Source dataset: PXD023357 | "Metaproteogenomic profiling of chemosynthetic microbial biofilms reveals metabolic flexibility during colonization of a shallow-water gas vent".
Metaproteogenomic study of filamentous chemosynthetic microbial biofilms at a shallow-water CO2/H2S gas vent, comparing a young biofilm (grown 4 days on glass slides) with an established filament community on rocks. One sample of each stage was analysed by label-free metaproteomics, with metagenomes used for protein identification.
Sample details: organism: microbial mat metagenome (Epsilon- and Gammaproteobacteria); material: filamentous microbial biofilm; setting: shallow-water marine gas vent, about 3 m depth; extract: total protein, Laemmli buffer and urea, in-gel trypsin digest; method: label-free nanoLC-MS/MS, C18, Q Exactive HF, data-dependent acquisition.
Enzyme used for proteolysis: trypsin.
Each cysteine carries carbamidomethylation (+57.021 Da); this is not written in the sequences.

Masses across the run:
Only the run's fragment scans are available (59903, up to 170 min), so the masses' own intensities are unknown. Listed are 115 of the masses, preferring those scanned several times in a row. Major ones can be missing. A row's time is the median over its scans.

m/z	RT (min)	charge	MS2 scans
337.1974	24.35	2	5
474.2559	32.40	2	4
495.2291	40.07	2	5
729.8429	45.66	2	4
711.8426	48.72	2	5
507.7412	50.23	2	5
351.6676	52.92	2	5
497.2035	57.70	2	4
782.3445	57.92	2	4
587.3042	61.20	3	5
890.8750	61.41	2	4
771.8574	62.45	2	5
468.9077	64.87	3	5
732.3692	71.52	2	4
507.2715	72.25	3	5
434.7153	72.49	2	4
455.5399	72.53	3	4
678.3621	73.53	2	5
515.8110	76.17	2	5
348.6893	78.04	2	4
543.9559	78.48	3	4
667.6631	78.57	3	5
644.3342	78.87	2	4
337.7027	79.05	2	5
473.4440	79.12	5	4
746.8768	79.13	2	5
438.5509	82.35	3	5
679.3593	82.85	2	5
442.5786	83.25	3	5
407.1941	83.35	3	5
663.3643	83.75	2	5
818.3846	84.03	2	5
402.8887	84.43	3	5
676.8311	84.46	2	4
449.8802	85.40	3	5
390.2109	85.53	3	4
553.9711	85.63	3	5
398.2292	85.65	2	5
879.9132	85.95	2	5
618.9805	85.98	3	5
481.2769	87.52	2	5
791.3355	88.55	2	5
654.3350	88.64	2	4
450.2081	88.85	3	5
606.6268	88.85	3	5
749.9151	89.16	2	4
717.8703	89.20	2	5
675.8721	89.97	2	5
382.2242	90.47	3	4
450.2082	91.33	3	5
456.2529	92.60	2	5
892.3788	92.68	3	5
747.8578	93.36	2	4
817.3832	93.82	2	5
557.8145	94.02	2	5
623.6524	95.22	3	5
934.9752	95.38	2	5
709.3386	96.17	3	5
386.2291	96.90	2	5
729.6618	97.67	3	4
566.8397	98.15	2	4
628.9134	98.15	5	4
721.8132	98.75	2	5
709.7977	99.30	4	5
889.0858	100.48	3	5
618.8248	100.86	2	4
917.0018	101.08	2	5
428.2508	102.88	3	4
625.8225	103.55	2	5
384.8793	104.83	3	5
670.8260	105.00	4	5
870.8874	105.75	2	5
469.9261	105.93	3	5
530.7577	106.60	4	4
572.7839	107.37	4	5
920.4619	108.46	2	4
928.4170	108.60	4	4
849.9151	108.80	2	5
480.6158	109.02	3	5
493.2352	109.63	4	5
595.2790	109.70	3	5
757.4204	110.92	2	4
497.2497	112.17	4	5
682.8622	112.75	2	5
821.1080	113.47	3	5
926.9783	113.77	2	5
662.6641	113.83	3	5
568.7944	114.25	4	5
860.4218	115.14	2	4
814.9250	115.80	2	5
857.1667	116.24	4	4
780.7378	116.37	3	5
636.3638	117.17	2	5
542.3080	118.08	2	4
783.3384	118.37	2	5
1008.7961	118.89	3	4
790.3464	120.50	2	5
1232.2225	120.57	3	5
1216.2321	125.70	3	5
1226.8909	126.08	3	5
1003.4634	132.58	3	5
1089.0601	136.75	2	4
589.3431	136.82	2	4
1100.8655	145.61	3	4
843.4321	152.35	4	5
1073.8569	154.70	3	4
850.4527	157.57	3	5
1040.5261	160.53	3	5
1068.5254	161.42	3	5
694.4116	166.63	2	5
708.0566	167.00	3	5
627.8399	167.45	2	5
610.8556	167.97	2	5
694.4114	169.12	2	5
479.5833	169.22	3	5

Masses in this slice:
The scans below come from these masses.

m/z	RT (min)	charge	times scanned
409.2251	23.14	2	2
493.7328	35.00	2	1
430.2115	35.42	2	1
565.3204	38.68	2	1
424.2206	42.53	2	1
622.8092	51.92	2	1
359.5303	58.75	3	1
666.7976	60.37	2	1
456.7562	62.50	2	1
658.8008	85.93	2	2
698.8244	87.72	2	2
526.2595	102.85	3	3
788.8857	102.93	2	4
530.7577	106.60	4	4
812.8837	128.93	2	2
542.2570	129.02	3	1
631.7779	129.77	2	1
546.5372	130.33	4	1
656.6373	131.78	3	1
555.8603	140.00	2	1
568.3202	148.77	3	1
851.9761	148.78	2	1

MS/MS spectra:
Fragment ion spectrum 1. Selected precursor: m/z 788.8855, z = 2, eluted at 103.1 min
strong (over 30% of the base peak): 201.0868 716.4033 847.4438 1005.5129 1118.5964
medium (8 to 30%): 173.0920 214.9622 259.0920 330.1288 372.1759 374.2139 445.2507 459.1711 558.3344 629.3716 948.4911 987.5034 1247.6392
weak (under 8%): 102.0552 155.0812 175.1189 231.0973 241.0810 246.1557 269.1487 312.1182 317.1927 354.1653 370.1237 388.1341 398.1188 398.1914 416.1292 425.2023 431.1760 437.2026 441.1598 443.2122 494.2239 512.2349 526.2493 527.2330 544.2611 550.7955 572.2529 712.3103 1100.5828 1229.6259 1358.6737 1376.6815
Marked peaks: 102.0552 (E immonium) | 173.0920 (a2) | 175.1189 (y1) | 201.0868 (b2) | 231.0973 (EE-CO internal) | 241.0810 (EE-H2O internal) | 246.1557 (y2) | 259.0920 (EE internal) | 312.1182 (b3-H2O) | 317.1927 (y3) | 330.1288 (b3) | 354.1653 (EEL-H2O internal) | 370.1237 (EEE-H2O internal) | 372.1759 (EEL internal) | 374.2139 (y4) | 388.1341 (EEE internal) | 431.1760 (a4) | 441.1598 (b4-H2O) | 445.2507 (y5) | 459.1711 (b4) | 544.2611 (a5) | 550.7955 (y12-H2O^2) | 558.3344 (y6) | 572.2529 (b5) | 629.3716 (y7) | 712.3103 (b7-H2O) | 716.4033 (y8) | 847.4438 (y9) | 948.4911 (y10) | 987.5034 (y11-H2O) | 1005.5129 (y11) | 1100.5828 (y12-H2O) | 1118.5964 (y12) | 1229.6259 (y13-H2O) | 1247.6392 (y13) | 1358.6737 (y14-H2O) | 1376.6815 (y14)
Match: AEEELGTMSAIAGAAR
P(correct): 0.99

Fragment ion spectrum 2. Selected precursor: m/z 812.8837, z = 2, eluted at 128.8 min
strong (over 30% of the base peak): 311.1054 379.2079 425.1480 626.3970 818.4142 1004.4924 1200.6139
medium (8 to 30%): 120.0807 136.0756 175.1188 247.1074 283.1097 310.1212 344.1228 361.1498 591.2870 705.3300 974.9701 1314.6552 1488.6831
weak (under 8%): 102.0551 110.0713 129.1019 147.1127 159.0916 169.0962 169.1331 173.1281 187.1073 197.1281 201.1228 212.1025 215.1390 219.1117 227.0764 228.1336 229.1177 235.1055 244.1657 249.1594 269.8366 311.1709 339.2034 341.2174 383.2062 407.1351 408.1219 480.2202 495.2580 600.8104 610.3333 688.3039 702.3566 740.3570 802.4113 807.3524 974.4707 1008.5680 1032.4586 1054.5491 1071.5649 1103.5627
Marked peaks: 120.0807 (F immonium) | 136.0756 (Y immonium) | 159.0916 (W immonium) | 169.1331 (PV-CO internal) | 175.1188 (y1) | 197.1281 (PV internal) | 212.1025 (NP internal) | 228.1336 (IN internal) | 247.1074 (b2-CH4SO) | 283.1097 (a2) | 311.1054 (b2) | 311.1709 (NPV internal) | 361.1498 (b3-CH4SO) | 379.2079 (y3) | 383.2062 (PVW internal) | 407.1351 (b3-H2O) | 408.1219 (b3-NH3) | 425.1480 (b3) | 591.2870 (y5) | 600.8104 (y10^2) | 610.3333 (PVWIN internal) | 688.3039 (y6-NH3) | 705.3300 (y6) | 807.3524 (b6) | 818.4142 (y7) | 1004.4924 (y8) | 1103.5627 (y9) | 1200.6139 (y10) | 1314.6552 (y11)
Match: M(ox)YNPVWINPDGFR
P(correct): 0.99

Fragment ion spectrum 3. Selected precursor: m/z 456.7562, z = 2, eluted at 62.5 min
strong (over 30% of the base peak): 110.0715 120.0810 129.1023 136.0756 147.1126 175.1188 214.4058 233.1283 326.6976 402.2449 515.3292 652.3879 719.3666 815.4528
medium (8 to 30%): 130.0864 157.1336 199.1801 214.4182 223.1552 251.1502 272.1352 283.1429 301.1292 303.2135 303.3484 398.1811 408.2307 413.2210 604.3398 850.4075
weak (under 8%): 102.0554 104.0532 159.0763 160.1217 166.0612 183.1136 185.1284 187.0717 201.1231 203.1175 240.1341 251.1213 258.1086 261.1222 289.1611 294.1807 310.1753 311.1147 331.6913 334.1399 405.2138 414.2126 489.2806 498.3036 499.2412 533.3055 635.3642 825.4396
Marked peaks: 110.0715 (H immonium) | 136.0756 (Y immonium) | 175.1188 (y1) | 223.1552 (HI-CO internal) | 233.1283 (a2) | 251.1502 (HI internal) | 261.1222 (b2) | 272.1352 (y2-NH3) | 289.1611 (y2) | 301.1292 (YH internal) | 326.6976 (y5^2) | 398.1811 (b3) | 402.2449 (y3) | 408.2307 (y6^2) | 414.2126 (YHI internal) | 498.3036 (y4-NH3) | 515.3292 (y4) | 635.3642 (y5-NH3) | 652.3879 (y5) | 815.4528 (y6)
Match: PYHIINR
P(correct): 0.99

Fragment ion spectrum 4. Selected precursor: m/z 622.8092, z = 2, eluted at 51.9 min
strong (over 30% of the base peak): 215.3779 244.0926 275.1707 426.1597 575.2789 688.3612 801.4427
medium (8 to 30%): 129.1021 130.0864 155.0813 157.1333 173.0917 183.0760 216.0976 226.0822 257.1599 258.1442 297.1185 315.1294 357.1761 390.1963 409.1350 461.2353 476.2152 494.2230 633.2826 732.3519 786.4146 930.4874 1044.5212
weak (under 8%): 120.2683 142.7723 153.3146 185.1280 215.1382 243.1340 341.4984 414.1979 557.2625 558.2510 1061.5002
Marked peaks: 129.1021 (y1-H2O) | 130.0864 (y1-NH3) | 173.0917 (a2) | 183.0760 (b2-H2O) | 215.1382 (EL-CO internal) | 216.0976 (NE-CO internal) | 226.0822 (NE-H2O internal) | 243.1340 (EL internal) | 244.0926 (NE internal) | 257.1599 (y2-H2O) | 258.1442 (y2-NH3) | 275.1707 (y2) | 297.1185 (b3-H2O) | 315.1294 (b3) | 357.1761 (NEL internal) | 390.1963 (y3) | 414.1979 (LNAD internal) | 426.1597 (b4-H2O) | 461.2353 (y4) | 557.2625 (b5) | 558.2510 (y5-NH3) | 575.2789 (y5) | 688.3612 (y6) | 801.4427 (y7) | 930.4874 (y8) | 1044.5212 (y9)
Match: EANELLNADQK
P(correct): 0.99

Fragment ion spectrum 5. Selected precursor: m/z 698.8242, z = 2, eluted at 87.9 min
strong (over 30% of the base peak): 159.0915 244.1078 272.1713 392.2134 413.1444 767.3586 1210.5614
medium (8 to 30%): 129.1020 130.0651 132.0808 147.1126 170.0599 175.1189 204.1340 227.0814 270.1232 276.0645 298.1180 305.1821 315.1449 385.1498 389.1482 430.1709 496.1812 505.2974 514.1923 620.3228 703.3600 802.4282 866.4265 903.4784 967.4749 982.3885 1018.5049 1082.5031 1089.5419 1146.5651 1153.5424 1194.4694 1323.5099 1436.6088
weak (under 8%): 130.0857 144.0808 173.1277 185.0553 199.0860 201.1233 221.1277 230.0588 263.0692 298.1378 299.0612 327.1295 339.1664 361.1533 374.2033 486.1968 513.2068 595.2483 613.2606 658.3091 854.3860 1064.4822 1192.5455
Marked peaks: 129.1020 (y1-H2O) | 130.0857 (y1-NH3) | 147.1126 (y1) | 159.0915 (W immonium) | 173.1277 (TV-CO internal) | 201.1233 (TV internal) | 204.1340 (y2) | 244.1078 (b2) | 263.0692 (M(ox)D internal) | 305.1821 (y3) | 315.1449 (b3) | 374.2033 (y4-H2O) | 392.2134 (y4) | 430.1709 (b4) | 505.2974 (y5) | 513.2068 (b5-H2O) | 620.3228 (y6) | 703.3600 (y7-CH4SO) | 767.3586 (y7) | 802.4282 (y8-CH4SO) | 866.4265 (y8) | 903.4784 (y9-CH4SO) | 967.4749 (y9) | 1018.5049 (y10-CH4SO) | 1064.4822 (y10-H2O) | 1082.5031 (y10) | 1089.5419 (y11-CH4SO) | 1146.5651 (y12-CH4SO) | 1153.5424 (y11) | 1192.5455 (y12-H2O) | 1210.5614 (y12)
Match: WGADTVM(ox)DLSTGK
P(correct): 0.99

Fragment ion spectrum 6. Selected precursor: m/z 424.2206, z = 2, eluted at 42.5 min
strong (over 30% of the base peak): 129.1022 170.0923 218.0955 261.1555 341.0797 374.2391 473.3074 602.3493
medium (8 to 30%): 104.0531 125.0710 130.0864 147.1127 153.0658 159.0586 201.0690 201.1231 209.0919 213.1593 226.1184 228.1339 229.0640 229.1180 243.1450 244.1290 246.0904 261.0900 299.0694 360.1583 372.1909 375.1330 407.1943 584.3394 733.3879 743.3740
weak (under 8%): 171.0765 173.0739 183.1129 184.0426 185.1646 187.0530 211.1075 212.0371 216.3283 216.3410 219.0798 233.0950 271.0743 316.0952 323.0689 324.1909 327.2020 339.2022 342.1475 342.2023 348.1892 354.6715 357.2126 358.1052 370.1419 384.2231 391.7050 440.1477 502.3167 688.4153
Marked peaks: 104.0531 (M immonium) | 129.1022 (y1-H2O) | 130.0864 (y1-NH3) | 147.1127 (y1) | 185.1646 (VI-CO internal) | 201.1231 (EV-CO internal) | 211.1075 (EV-H2O internal) | 213.1593 (VI internal) | 218.0955 (a2) | 228.1339 (IN internal) | 229.0640 (b2-NH3) | 229.1180 (EV internal) | 233.0950 (ME-CO internal) | 243.1450 (y2-H2O) | 244.1290 (y2-NH3) | 246.0904 (b2) | 261.0900 (ME internal) | 261.1555 (y2) | 324.1909 (EVI-H2O internal) | 327.2020 (VIN internal) | 342.1475 (MEV-H2O internal) | 342.2023 (EVI internal) | 357.2126 (y3-NH3) | 358.1052 (b3-NH3) | 360.1583 (MEV internal) | 374.2391 (y3) | 375.1330 (b3) | 473.3074 (y4) | 584.3394 (y5-H2O) | 602.3493 (y5) | 733.3879 (y6)
Match: NMEVINK
P(correct): 0.99

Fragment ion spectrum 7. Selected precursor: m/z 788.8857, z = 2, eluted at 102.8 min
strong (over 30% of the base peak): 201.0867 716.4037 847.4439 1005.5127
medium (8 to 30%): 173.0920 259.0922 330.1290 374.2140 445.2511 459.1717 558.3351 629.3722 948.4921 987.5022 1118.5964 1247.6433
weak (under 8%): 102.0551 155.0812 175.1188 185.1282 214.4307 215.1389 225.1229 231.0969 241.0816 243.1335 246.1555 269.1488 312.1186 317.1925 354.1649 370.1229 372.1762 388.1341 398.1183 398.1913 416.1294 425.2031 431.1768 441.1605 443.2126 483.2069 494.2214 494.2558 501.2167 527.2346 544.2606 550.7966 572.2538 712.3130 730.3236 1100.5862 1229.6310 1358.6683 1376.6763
The same precursor as scan 1 and at about the same time. Shared peaks include that scan's y7, y8, y9, y10, y11, y12, y13 and y14.
Marked peaks: 102.0551 (E immonium) | 173.0920 (a2) | 175.1188 (y1) | 185.1282 (AI internal) | 201.0867 (b2) | 215.1389 (EL-CO internal) | 225.1229 (EL-H2O internal) | 231.0969 (EE-CO internal) | 241.0816 (EE-H2O internal) | 243.1335 (EL internal) | 246.1555 (y2) | 259.0922 (EE internal) | 312.1186 (b3-H2O) | 317.1925 (y3) | 330.1290 (b3) | 354.1649 (EEL-H2O internal) | 370.1229 (EEE-H2O internal) | 372.1762 (EEL internal) | 374.2140 (y4) | 388.1341 (EEE internal) | 431.1768 (a4) | 441.1605 (b4-H2O) | 445.2511 (y5) | 459.1717 (b4) | 494.2558 (y11-H2O^2) | 501.2167 (EEEL internal) | 544.2606 (a5) | 550.7966 (y12-H2O^2) | 558.3351 (y6) | 572.2538 (b5) | 629.3722 (y7) | 712.3130 (b7-H2O) | 716.4037 (y8) | 730.3236 (b7) | 847.4439 (y9) | 948.4921 (y10) | 987.5022 (y11-H2O) | 1005.5127 (y11) | 1100.5862 (y12-H2O) | 1118.5964 (y12) | 1229.6310 (y13-H2O) | 1247.6433 (y13) | 1358.6683 (y14-H2O) | 1376.6763 (y14)
Match: AEEELGTMSAIAGAAR
P(correct): 0.99

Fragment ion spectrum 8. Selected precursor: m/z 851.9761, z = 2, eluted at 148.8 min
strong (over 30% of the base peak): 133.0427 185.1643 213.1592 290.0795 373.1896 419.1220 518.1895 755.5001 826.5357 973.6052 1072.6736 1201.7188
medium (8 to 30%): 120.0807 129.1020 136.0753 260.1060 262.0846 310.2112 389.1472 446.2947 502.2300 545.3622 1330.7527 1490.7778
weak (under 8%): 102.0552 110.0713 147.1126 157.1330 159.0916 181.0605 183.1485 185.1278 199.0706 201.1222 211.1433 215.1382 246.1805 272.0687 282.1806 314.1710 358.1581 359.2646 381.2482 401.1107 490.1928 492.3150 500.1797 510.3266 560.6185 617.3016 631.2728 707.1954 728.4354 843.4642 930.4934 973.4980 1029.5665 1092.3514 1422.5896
Marked peaks: 102.0552 (E immonium) | 120.0807 (F immonium) | 129.1020 (y1-H2O) | 133.0427 (C(cam) immonium) | 147.1126 (y1) | 183.1485 (PI-CO internal) | 185.1643 (a2) | 201.1222 (SL internal) | 211.1433 (PI internal) | 213.1592 (b2) | 246.1805 (y2) | 260.1060 (VC internal) | 262.0846 (CE-CO internal) | 272.0687 (CE-H2O internal) | 282.1806 (API internal) | 290.0795 (CE internal) | 310.2112 (PIV internal) | 358.1581 (EEV internal) | 359.2646 (y3) | 373.1896 (b3) | 381.2482 (APIV internal) | 389.1472 (VCE internal) | 401.1107 (CEE-H2O internal) | 419.1220 (CEE internal) | 446.2947 (y4) | 502.2300 (b4) | 510.3266 (PIVSL internal) | 518.1895 (VCEE internal) | 545.3622 (y5) | 631.2728 (b5) | 755.5001 (y7) | 826.5357 (y8) | 843.4642 (prec-NH3^2) | 973.6052 (y9) | 1072.6736 (y10) | 1201.7188 (y11) | 1330.7527 (y12) | 1490.7778 (y13)
Match: IVCEEVFAPIVSLVK
P(correct): 0.99

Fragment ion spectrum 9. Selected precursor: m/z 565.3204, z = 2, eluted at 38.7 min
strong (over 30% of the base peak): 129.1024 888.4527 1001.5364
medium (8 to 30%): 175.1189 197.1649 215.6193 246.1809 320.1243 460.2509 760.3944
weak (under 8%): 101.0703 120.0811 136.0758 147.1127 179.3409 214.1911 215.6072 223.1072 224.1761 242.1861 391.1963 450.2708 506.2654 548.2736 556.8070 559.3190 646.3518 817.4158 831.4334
Marked peaks: 175.1189 (y1) | 214.1911 (a2) | 224.1761 (b2-H2O) | 242.1861 (b2) | 460.2509 (y4) | 556.8070 (prec-NH3^2) | 559.3190 (y5) | 646.3518 (y6) | 760.3944 (y7) | 831.4334 (y8) | 888.4527 (y9) | 1001.5364 (y10)
Match: KIGANSVGVER
P(correct): 0.99

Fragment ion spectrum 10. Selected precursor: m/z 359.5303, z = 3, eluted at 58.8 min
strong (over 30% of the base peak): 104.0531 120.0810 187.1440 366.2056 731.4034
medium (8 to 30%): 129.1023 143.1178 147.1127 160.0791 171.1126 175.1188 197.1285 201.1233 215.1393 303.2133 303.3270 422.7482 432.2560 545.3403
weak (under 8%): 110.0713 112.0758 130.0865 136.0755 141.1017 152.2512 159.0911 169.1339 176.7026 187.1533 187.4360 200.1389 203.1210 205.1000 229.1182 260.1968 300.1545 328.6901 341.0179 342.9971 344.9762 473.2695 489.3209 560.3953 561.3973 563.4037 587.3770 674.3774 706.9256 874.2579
Marked peaks: 104.0531 (M immonium) | 143.1178 (LG-CO internal) | 171.1126 (LG internal) | 175.1188 (y1) | 187.1440 (TL-CO internal) | 197.1285 (TL-H2O internal) | 205.1000 (a2) | 215.1393 (TL internal) | 300.1545 (LGE internal) | 303.2133 (y2) | 328.6901 (y5-H2O^2) | 366.2056 (y6^2) | 422.7482 (y7^2) | 432.2560 (y3) | 473.2695 (y8^2) | 545.3403 (y4) | 674.3774 (y5) | 731.4034 (y6)
Match: MTLGEIEKR
P(correct): 0.99

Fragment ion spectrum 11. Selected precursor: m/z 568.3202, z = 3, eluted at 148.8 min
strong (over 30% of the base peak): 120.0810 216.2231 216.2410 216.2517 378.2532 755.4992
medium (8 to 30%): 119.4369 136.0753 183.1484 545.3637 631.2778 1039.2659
The same neutral mass as scan 8, in a different charge state and at about the same time. Shared peaks include scan 8's b5, y5 and y7.
Marked peaks: 120.0810 (F immonium) | 378.2532 (y7^2) | 545.3637 (y5) | 631.2778 (b5) | 755.4992 (y7)
Match: IVCEEVFAPIVSLVK
P(correct): 0.60

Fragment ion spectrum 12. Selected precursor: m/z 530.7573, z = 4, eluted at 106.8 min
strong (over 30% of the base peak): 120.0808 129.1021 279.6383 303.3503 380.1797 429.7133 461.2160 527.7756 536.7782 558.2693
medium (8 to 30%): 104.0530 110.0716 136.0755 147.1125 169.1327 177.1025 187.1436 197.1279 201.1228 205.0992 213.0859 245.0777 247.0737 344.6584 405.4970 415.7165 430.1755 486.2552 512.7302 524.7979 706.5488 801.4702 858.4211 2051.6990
Marked peaks: 104.0530 (M immonium) | 110.0716 (H immonium) | 129.1021 (y1-H2O) | 147.1125 (y1) | 247.0737 (MD internal) | 279.6383 (y5^2) | 344.6584 (b6^2) | 380.1797 (b7^2) | 429.7133 (b8^2) | 461.2160 (y4) | 486.2552 (b9^2) | 527.7756 (b10-H2O^2) | 536.7782 (b10^2) | 558.2693 (y5) | 858.4211 (b8)
Match: HGLNHEAVITMMDLPPGCK
P(correct): 0.90

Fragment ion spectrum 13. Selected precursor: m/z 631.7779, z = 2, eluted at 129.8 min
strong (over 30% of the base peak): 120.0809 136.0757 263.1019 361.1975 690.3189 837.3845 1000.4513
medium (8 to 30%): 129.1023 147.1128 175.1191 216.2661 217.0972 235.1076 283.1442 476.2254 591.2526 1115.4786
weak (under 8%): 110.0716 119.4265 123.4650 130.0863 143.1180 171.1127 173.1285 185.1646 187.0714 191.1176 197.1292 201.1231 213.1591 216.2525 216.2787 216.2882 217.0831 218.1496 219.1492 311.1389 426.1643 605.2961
Marked peaks: 120.0809 (F immonium) | 136.0757 (Y immonium) | 175.1191 (y1) | 235.1076 (a2) | 263.1019 (b2) | 283.1442 (YF-CO internal) | 311.1389 (YF internal) | 361.1975 (y2) | 426.1643 (b3) | 476.2254 (y3) | 591.2526 (y4) | 690.3189 (y5) | 837.3845 (y6) | 1000.4513 (y7) | 1115.4786 (y8)
Match: FDYFVDDWR
P(correct): 0.99

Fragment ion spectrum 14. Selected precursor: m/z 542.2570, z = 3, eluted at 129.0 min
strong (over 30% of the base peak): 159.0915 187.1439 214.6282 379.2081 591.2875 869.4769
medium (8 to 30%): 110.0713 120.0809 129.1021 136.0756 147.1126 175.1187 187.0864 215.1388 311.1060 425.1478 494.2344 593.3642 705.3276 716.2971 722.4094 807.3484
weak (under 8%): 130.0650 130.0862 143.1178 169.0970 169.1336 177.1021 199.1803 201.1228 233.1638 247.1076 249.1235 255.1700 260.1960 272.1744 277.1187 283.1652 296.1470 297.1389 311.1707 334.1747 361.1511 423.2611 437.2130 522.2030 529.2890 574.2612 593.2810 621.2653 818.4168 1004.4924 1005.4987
The same neutral mass as scan 2, in a different charge state and at about the same time. The peaks in common include that scan's b3, b6, y1, y3, y5, y6, y7 and y8.
Marked peaks: 120.0809 (F immonium) | 136.0756 (Y immonium) | 159.0915 (W immonium) | 175.1187 (y1) | 247.1076 (b2-CH4SO) | 296.1470 (y5^2) | 311.1060 (b2) | 311.1707 (NPV internal) | 361.1511 (b3-CH4SO) | 379.2081 (y3) | 425.1478 (b3) | 494.2344 (y4) | 522.2030 (b4) | 574.2612 (y5-NH3) | 591.2875 (y5) | 621.2653 (b5) | 705.3276 (y6) | 807.3484 (b6) | 818.4168 (y7) | 1004.4924 (y8) | 1005.4987 (y8 iso1)
Match: M(ox)YNPVWINPDGFR
P(correct): 0.99

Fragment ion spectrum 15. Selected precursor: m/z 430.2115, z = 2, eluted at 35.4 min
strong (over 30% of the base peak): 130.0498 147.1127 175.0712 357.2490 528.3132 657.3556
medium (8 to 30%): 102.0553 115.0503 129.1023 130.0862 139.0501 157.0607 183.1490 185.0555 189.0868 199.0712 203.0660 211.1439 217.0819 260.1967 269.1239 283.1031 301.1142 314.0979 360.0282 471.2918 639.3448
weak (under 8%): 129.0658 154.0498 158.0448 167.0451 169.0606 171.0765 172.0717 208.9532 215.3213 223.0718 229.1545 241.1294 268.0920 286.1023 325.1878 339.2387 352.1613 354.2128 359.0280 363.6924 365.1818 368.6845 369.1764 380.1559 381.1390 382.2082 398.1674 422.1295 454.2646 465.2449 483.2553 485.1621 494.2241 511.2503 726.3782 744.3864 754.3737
Marked peaks: 102.0553 (E immonium) | 129.1023 (y1-H2O) | 130.0862 (y1-NH3) | 147.1127 (y1) | 172.0717 (GN internal) | 175.0712 (a2) | 183.1490 (PL-CO internal) | 185.0555 (b2-H2O) | 189.0868 (SE-CO internal) | 199.0712 (SE-H2O internal) | 203.0660 (b2) | 211.1439 (PL internal) | 217.0819 (SE internal) | 260.1967 (y2) | 269.1239 (GNP internal) | 283.1031 (EGN-H2O internal) | 301.1142 (EGN internal) | 314.0979 (b3-H2O) | 325.1878 (NPL internal) | 339.2387 (y3-H2O) | 357.2490 (y3) | 363.6924 (y7-H2O^2) | 382.2082 (GNPL internal) | 398.1674 (EGNP internal) | 454.2646 (y4-NH3) | 471.2918 (y4) | 485.1621 (b5-H2O) | 528.3132 (y5) | 639.3448 (y6-H2O) | 657.3556 (y6) | 726.3782 (y7-H2O) | 744.3864 (y7)
Match: DSEGNPLK
P(correct): 0.98

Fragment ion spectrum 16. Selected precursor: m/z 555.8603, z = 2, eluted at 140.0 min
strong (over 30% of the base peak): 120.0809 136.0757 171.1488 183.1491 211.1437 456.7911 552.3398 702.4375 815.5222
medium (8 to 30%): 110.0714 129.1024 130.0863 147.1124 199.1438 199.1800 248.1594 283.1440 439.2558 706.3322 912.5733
Marked peaks: 129.1024 (y1-H2O) | 130.0863 (y1-NH3) | 147.1124 (y1) | 171.1488 (a2) | 183.1491 (PL-CO internal) | 199.1438 (b2) | 211.1437 (PL internal) | 248.1594 (y2) | 439.2558 (PLID internal) | 456.7911 (y8^2) | 552.3398 (PLIDI internal) | 702.4375 (y6) | 815.5222 (y7) | 912.5733 (y8)
Match: VVPLIDIITK
P(correct): 0.99

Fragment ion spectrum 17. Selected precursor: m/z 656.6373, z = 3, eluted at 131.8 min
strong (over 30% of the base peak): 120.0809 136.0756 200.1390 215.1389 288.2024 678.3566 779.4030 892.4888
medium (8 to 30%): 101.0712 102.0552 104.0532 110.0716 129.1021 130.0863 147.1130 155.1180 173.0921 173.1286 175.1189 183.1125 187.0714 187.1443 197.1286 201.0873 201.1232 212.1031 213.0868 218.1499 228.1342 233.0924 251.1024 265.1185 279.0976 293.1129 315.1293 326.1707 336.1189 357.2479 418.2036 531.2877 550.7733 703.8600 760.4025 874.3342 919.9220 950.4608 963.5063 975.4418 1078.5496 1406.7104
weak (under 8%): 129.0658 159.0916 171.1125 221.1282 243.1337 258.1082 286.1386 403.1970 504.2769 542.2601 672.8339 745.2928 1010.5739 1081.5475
Marked peaks: 101.0712 (Q immonium) | 102.0552 (E immonium) | 104.0532 (M immonium) | 120.0809 (F immonium) | 175.1189 (y1) | 258.1082 (GAQ(deam) internal) | 315.1293 (EQG internal) | 418.2036 (y3) | 531.2877 (y4) | 678.3566 (y5) | 745.2928 (b7) | 779.4030 (y6) | 874.3342 (b8) | 892.4888 (y7)
Match: ACQEQGAQ(deam)MAITFLNER
P(correct): 0.85

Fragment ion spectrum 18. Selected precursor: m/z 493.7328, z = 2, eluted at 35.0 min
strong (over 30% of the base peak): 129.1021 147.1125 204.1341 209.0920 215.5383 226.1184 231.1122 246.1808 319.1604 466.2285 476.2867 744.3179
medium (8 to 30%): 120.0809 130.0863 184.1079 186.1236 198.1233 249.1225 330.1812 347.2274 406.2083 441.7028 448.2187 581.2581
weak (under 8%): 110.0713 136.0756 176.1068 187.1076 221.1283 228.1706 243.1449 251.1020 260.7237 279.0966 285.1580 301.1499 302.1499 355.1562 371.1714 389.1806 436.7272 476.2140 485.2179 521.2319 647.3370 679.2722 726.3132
Marked peaks: 120.0809 (F immonium) | 129.1021 (y1-H2O) | 130.0863 (y1-NH3) | 136.0756 (Y immonium) | 147.1125 (y1) | 186.1236 (y2-H2O) | 187.1076 (y2-NH3) | 204.1341 (y2) | 226.1184 (b2-NH3) | 243.1449 (b2) | 251.1020 (YD-CO internal) | 279.0966 (YD internal) | 301.1499 (y3-H2O) | 319.1604 (y3) | 389.1806 (b3-NH3) | 406.2083 (b3) | 448.2187 (y4-H2O) | 466.2285 (y4) | 485.2179 (prec-NH3^2) | 521.2319 (b4) | 581.2581 (y5) | 726.3132 (y6-H2O) | 744.3179 (y6)
Match: NKYDFN(deam)GK
P(correct): 0.99

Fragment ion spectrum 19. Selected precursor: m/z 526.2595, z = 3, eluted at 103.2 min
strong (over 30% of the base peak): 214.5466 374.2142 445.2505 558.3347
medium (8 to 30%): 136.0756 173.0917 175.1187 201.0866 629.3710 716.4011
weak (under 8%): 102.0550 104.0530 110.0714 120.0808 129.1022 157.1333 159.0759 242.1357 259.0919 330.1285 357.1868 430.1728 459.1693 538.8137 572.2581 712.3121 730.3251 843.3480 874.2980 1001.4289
Same neutral mass as scan 7, at another charge and at about the same time. Shared peaks include scan 7's b5, b7, y1, y4, y5, y6, y7 and y8.
Marked peaks: 102.0550 (E immonium) | 104.0530 (M immonium) | 159.0759 (GT internal) | 173.0917 (a2) | 175.1187 (y1) | 201.0866 (b2) | 259.0919 (EE internal) | 330.1285 (b3) | 357.1868 (y4-NH3) | 374.2142 (y4) | 445.2505 (y5) | 459.1693 (b4) | 558.3347 (y6) | 572.2581 (b5) | 629.3710 (y7) | 712.3121 (b7-H2O) | 716.4011 (y8) | 730.3251 (b7) | 843.3480 (b8-H2O) | 1001.4289 (b10-H2O)
Match: AEEELGTMSAIAGAAR
P(correct): 0.99

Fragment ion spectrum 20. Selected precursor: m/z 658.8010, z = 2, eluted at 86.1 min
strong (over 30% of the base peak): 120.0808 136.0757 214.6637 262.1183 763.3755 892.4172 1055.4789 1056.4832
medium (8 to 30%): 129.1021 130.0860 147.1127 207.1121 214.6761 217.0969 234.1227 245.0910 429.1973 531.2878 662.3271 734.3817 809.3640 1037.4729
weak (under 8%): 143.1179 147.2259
Marked peaks: 120.0808 (F immonium) | 136.0757 (Y immonium) | 234.1227 (a2) | 245.0910 (b2-NH3) | 262.1183 (b2) | 531.2878 (y4) | 662.3271 (y5) | 763.3755 (y6) | 892.4172 (y7) | 1037.4729 (y8-H2O) | 1055.4789 (y8) | 1056.4832 (y8 iso1)
Match: FNYETMQRID
P(correct): 0.99

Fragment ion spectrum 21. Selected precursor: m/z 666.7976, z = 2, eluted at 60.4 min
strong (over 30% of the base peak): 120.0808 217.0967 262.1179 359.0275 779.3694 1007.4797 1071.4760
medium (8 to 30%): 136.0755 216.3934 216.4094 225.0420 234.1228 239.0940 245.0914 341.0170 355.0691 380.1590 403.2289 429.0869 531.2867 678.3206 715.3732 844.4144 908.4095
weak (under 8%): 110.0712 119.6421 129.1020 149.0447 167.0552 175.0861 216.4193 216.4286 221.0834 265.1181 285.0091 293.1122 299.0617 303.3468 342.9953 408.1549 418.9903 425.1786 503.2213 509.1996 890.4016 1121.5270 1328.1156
Compared with scan 20, this peptide measures about 15.99 Da heavier. Recurring here: scan 20's b2 and y4. Moved by the same mass: that scan's y5 to 678.3206, y6 to 779.3694, y7 to 908.4095, y8 to 1071.4760.
Marked peaks: 120.0808 (F immonium) | 136.0755 (Y immonium) | 234.1228 (a2) | 245.0914 (b2-NH3) | 262.1179 (b2) | 265.1181 (YE-CO internal) | 293.1122 (YE internal) | 403.2289 (y3) | 408.1549 (b3-NH3) | 425.1786 (b3) | 531.2867 (y4) | 678.3206 (y5) | 715.3732 (y6-CH4SO) | 779.3694 (y6) | 844.4144 (y7-CH4SO) | 890.4016 (y7-H2O) | 908.4095 (y7) | 1007.4797 (y8-CH4SO) | 1071.4760 (y8)
Match: FNYETM(ox)QRID
P(correct): 0.99

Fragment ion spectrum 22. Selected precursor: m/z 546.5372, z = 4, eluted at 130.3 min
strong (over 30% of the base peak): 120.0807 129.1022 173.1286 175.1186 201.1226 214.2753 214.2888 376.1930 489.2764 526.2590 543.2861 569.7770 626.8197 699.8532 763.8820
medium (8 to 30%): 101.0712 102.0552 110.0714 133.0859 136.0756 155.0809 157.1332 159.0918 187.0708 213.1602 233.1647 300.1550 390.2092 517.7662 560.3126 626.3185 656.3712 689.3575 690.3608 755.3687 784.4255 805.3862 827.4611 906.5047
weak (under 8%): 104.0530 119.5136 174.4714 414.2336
Marked peaks: 101.0712 (Q immonium) | 102.0552 (E immonium) | 120.0807 (F immonium) | 175.1186 (y1) | 526.2590 (y8^2) | 543.2861 (b5) | 569.7770 (y9^2) | 626.3185 (y10^2) | 626.8197 (y10^2 iso1) | 656.3712 (b6) | 699.8532 (y11^2) | 755.3687 (y12-NH3^2) | 763.8820 (y12^2) | 784.4255 (b7)
Match: KVNNSIQFLSETVEDFRR at M+1
P(correct): 0.90

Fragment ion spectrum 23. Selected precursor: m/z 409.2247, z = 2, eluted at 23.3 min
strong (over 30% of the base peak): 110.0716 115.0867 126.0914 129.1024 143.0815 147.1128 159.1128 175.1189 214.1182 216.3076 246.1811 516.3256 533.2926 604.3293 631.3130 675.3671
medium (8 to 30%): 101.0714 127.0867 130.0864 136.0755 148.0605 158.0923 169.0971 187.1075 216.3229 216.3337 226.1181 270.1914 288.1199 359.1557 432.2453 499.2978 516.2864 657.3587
Marked peaks: -
Match: no confident match

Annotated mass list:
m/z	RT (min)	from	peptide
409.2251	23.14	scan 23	unassigned
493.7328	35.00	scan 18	NKYDFN(deam)GK
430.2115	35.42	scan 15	DSEGNPLK
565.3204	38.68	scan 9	KIGANSVGVER
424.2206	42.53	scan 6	NMEVINK
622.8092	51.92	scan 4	EANELLNADQK
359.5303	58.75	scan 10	MTLGEIEKR
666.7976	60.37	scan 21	FNYETM(ox)QRID
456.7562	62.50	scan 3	PYHIINR
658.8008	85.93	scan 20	FNYETMQRID
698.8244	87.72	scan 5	WGADTVM(ox)DLSTGK
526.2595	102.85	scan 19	AEEELGTMSAIAGAAR
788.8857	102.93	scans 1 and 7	AEEELGTMSAIAGAAR
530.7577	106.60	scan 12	HGLNHEAVITMMDLPPGCK
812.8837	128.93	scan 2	M(ox)YNPVWINPDGFR
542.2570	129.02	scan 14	M(ox)YNPVWINPDGFR
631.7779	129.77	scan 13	FDYFVDDWR
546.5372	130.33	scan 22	KVNNSIQFLSETVEDFRR at M+1
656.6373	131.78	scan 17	ACQEQGAQ(deam)MAITFLNER
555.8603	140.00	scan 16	VVPLIDIITK
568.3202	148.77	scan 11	IVCEEVFAPIVSLVK (uncertain)
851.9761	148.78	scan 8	IVCEEVFAPIVSLVK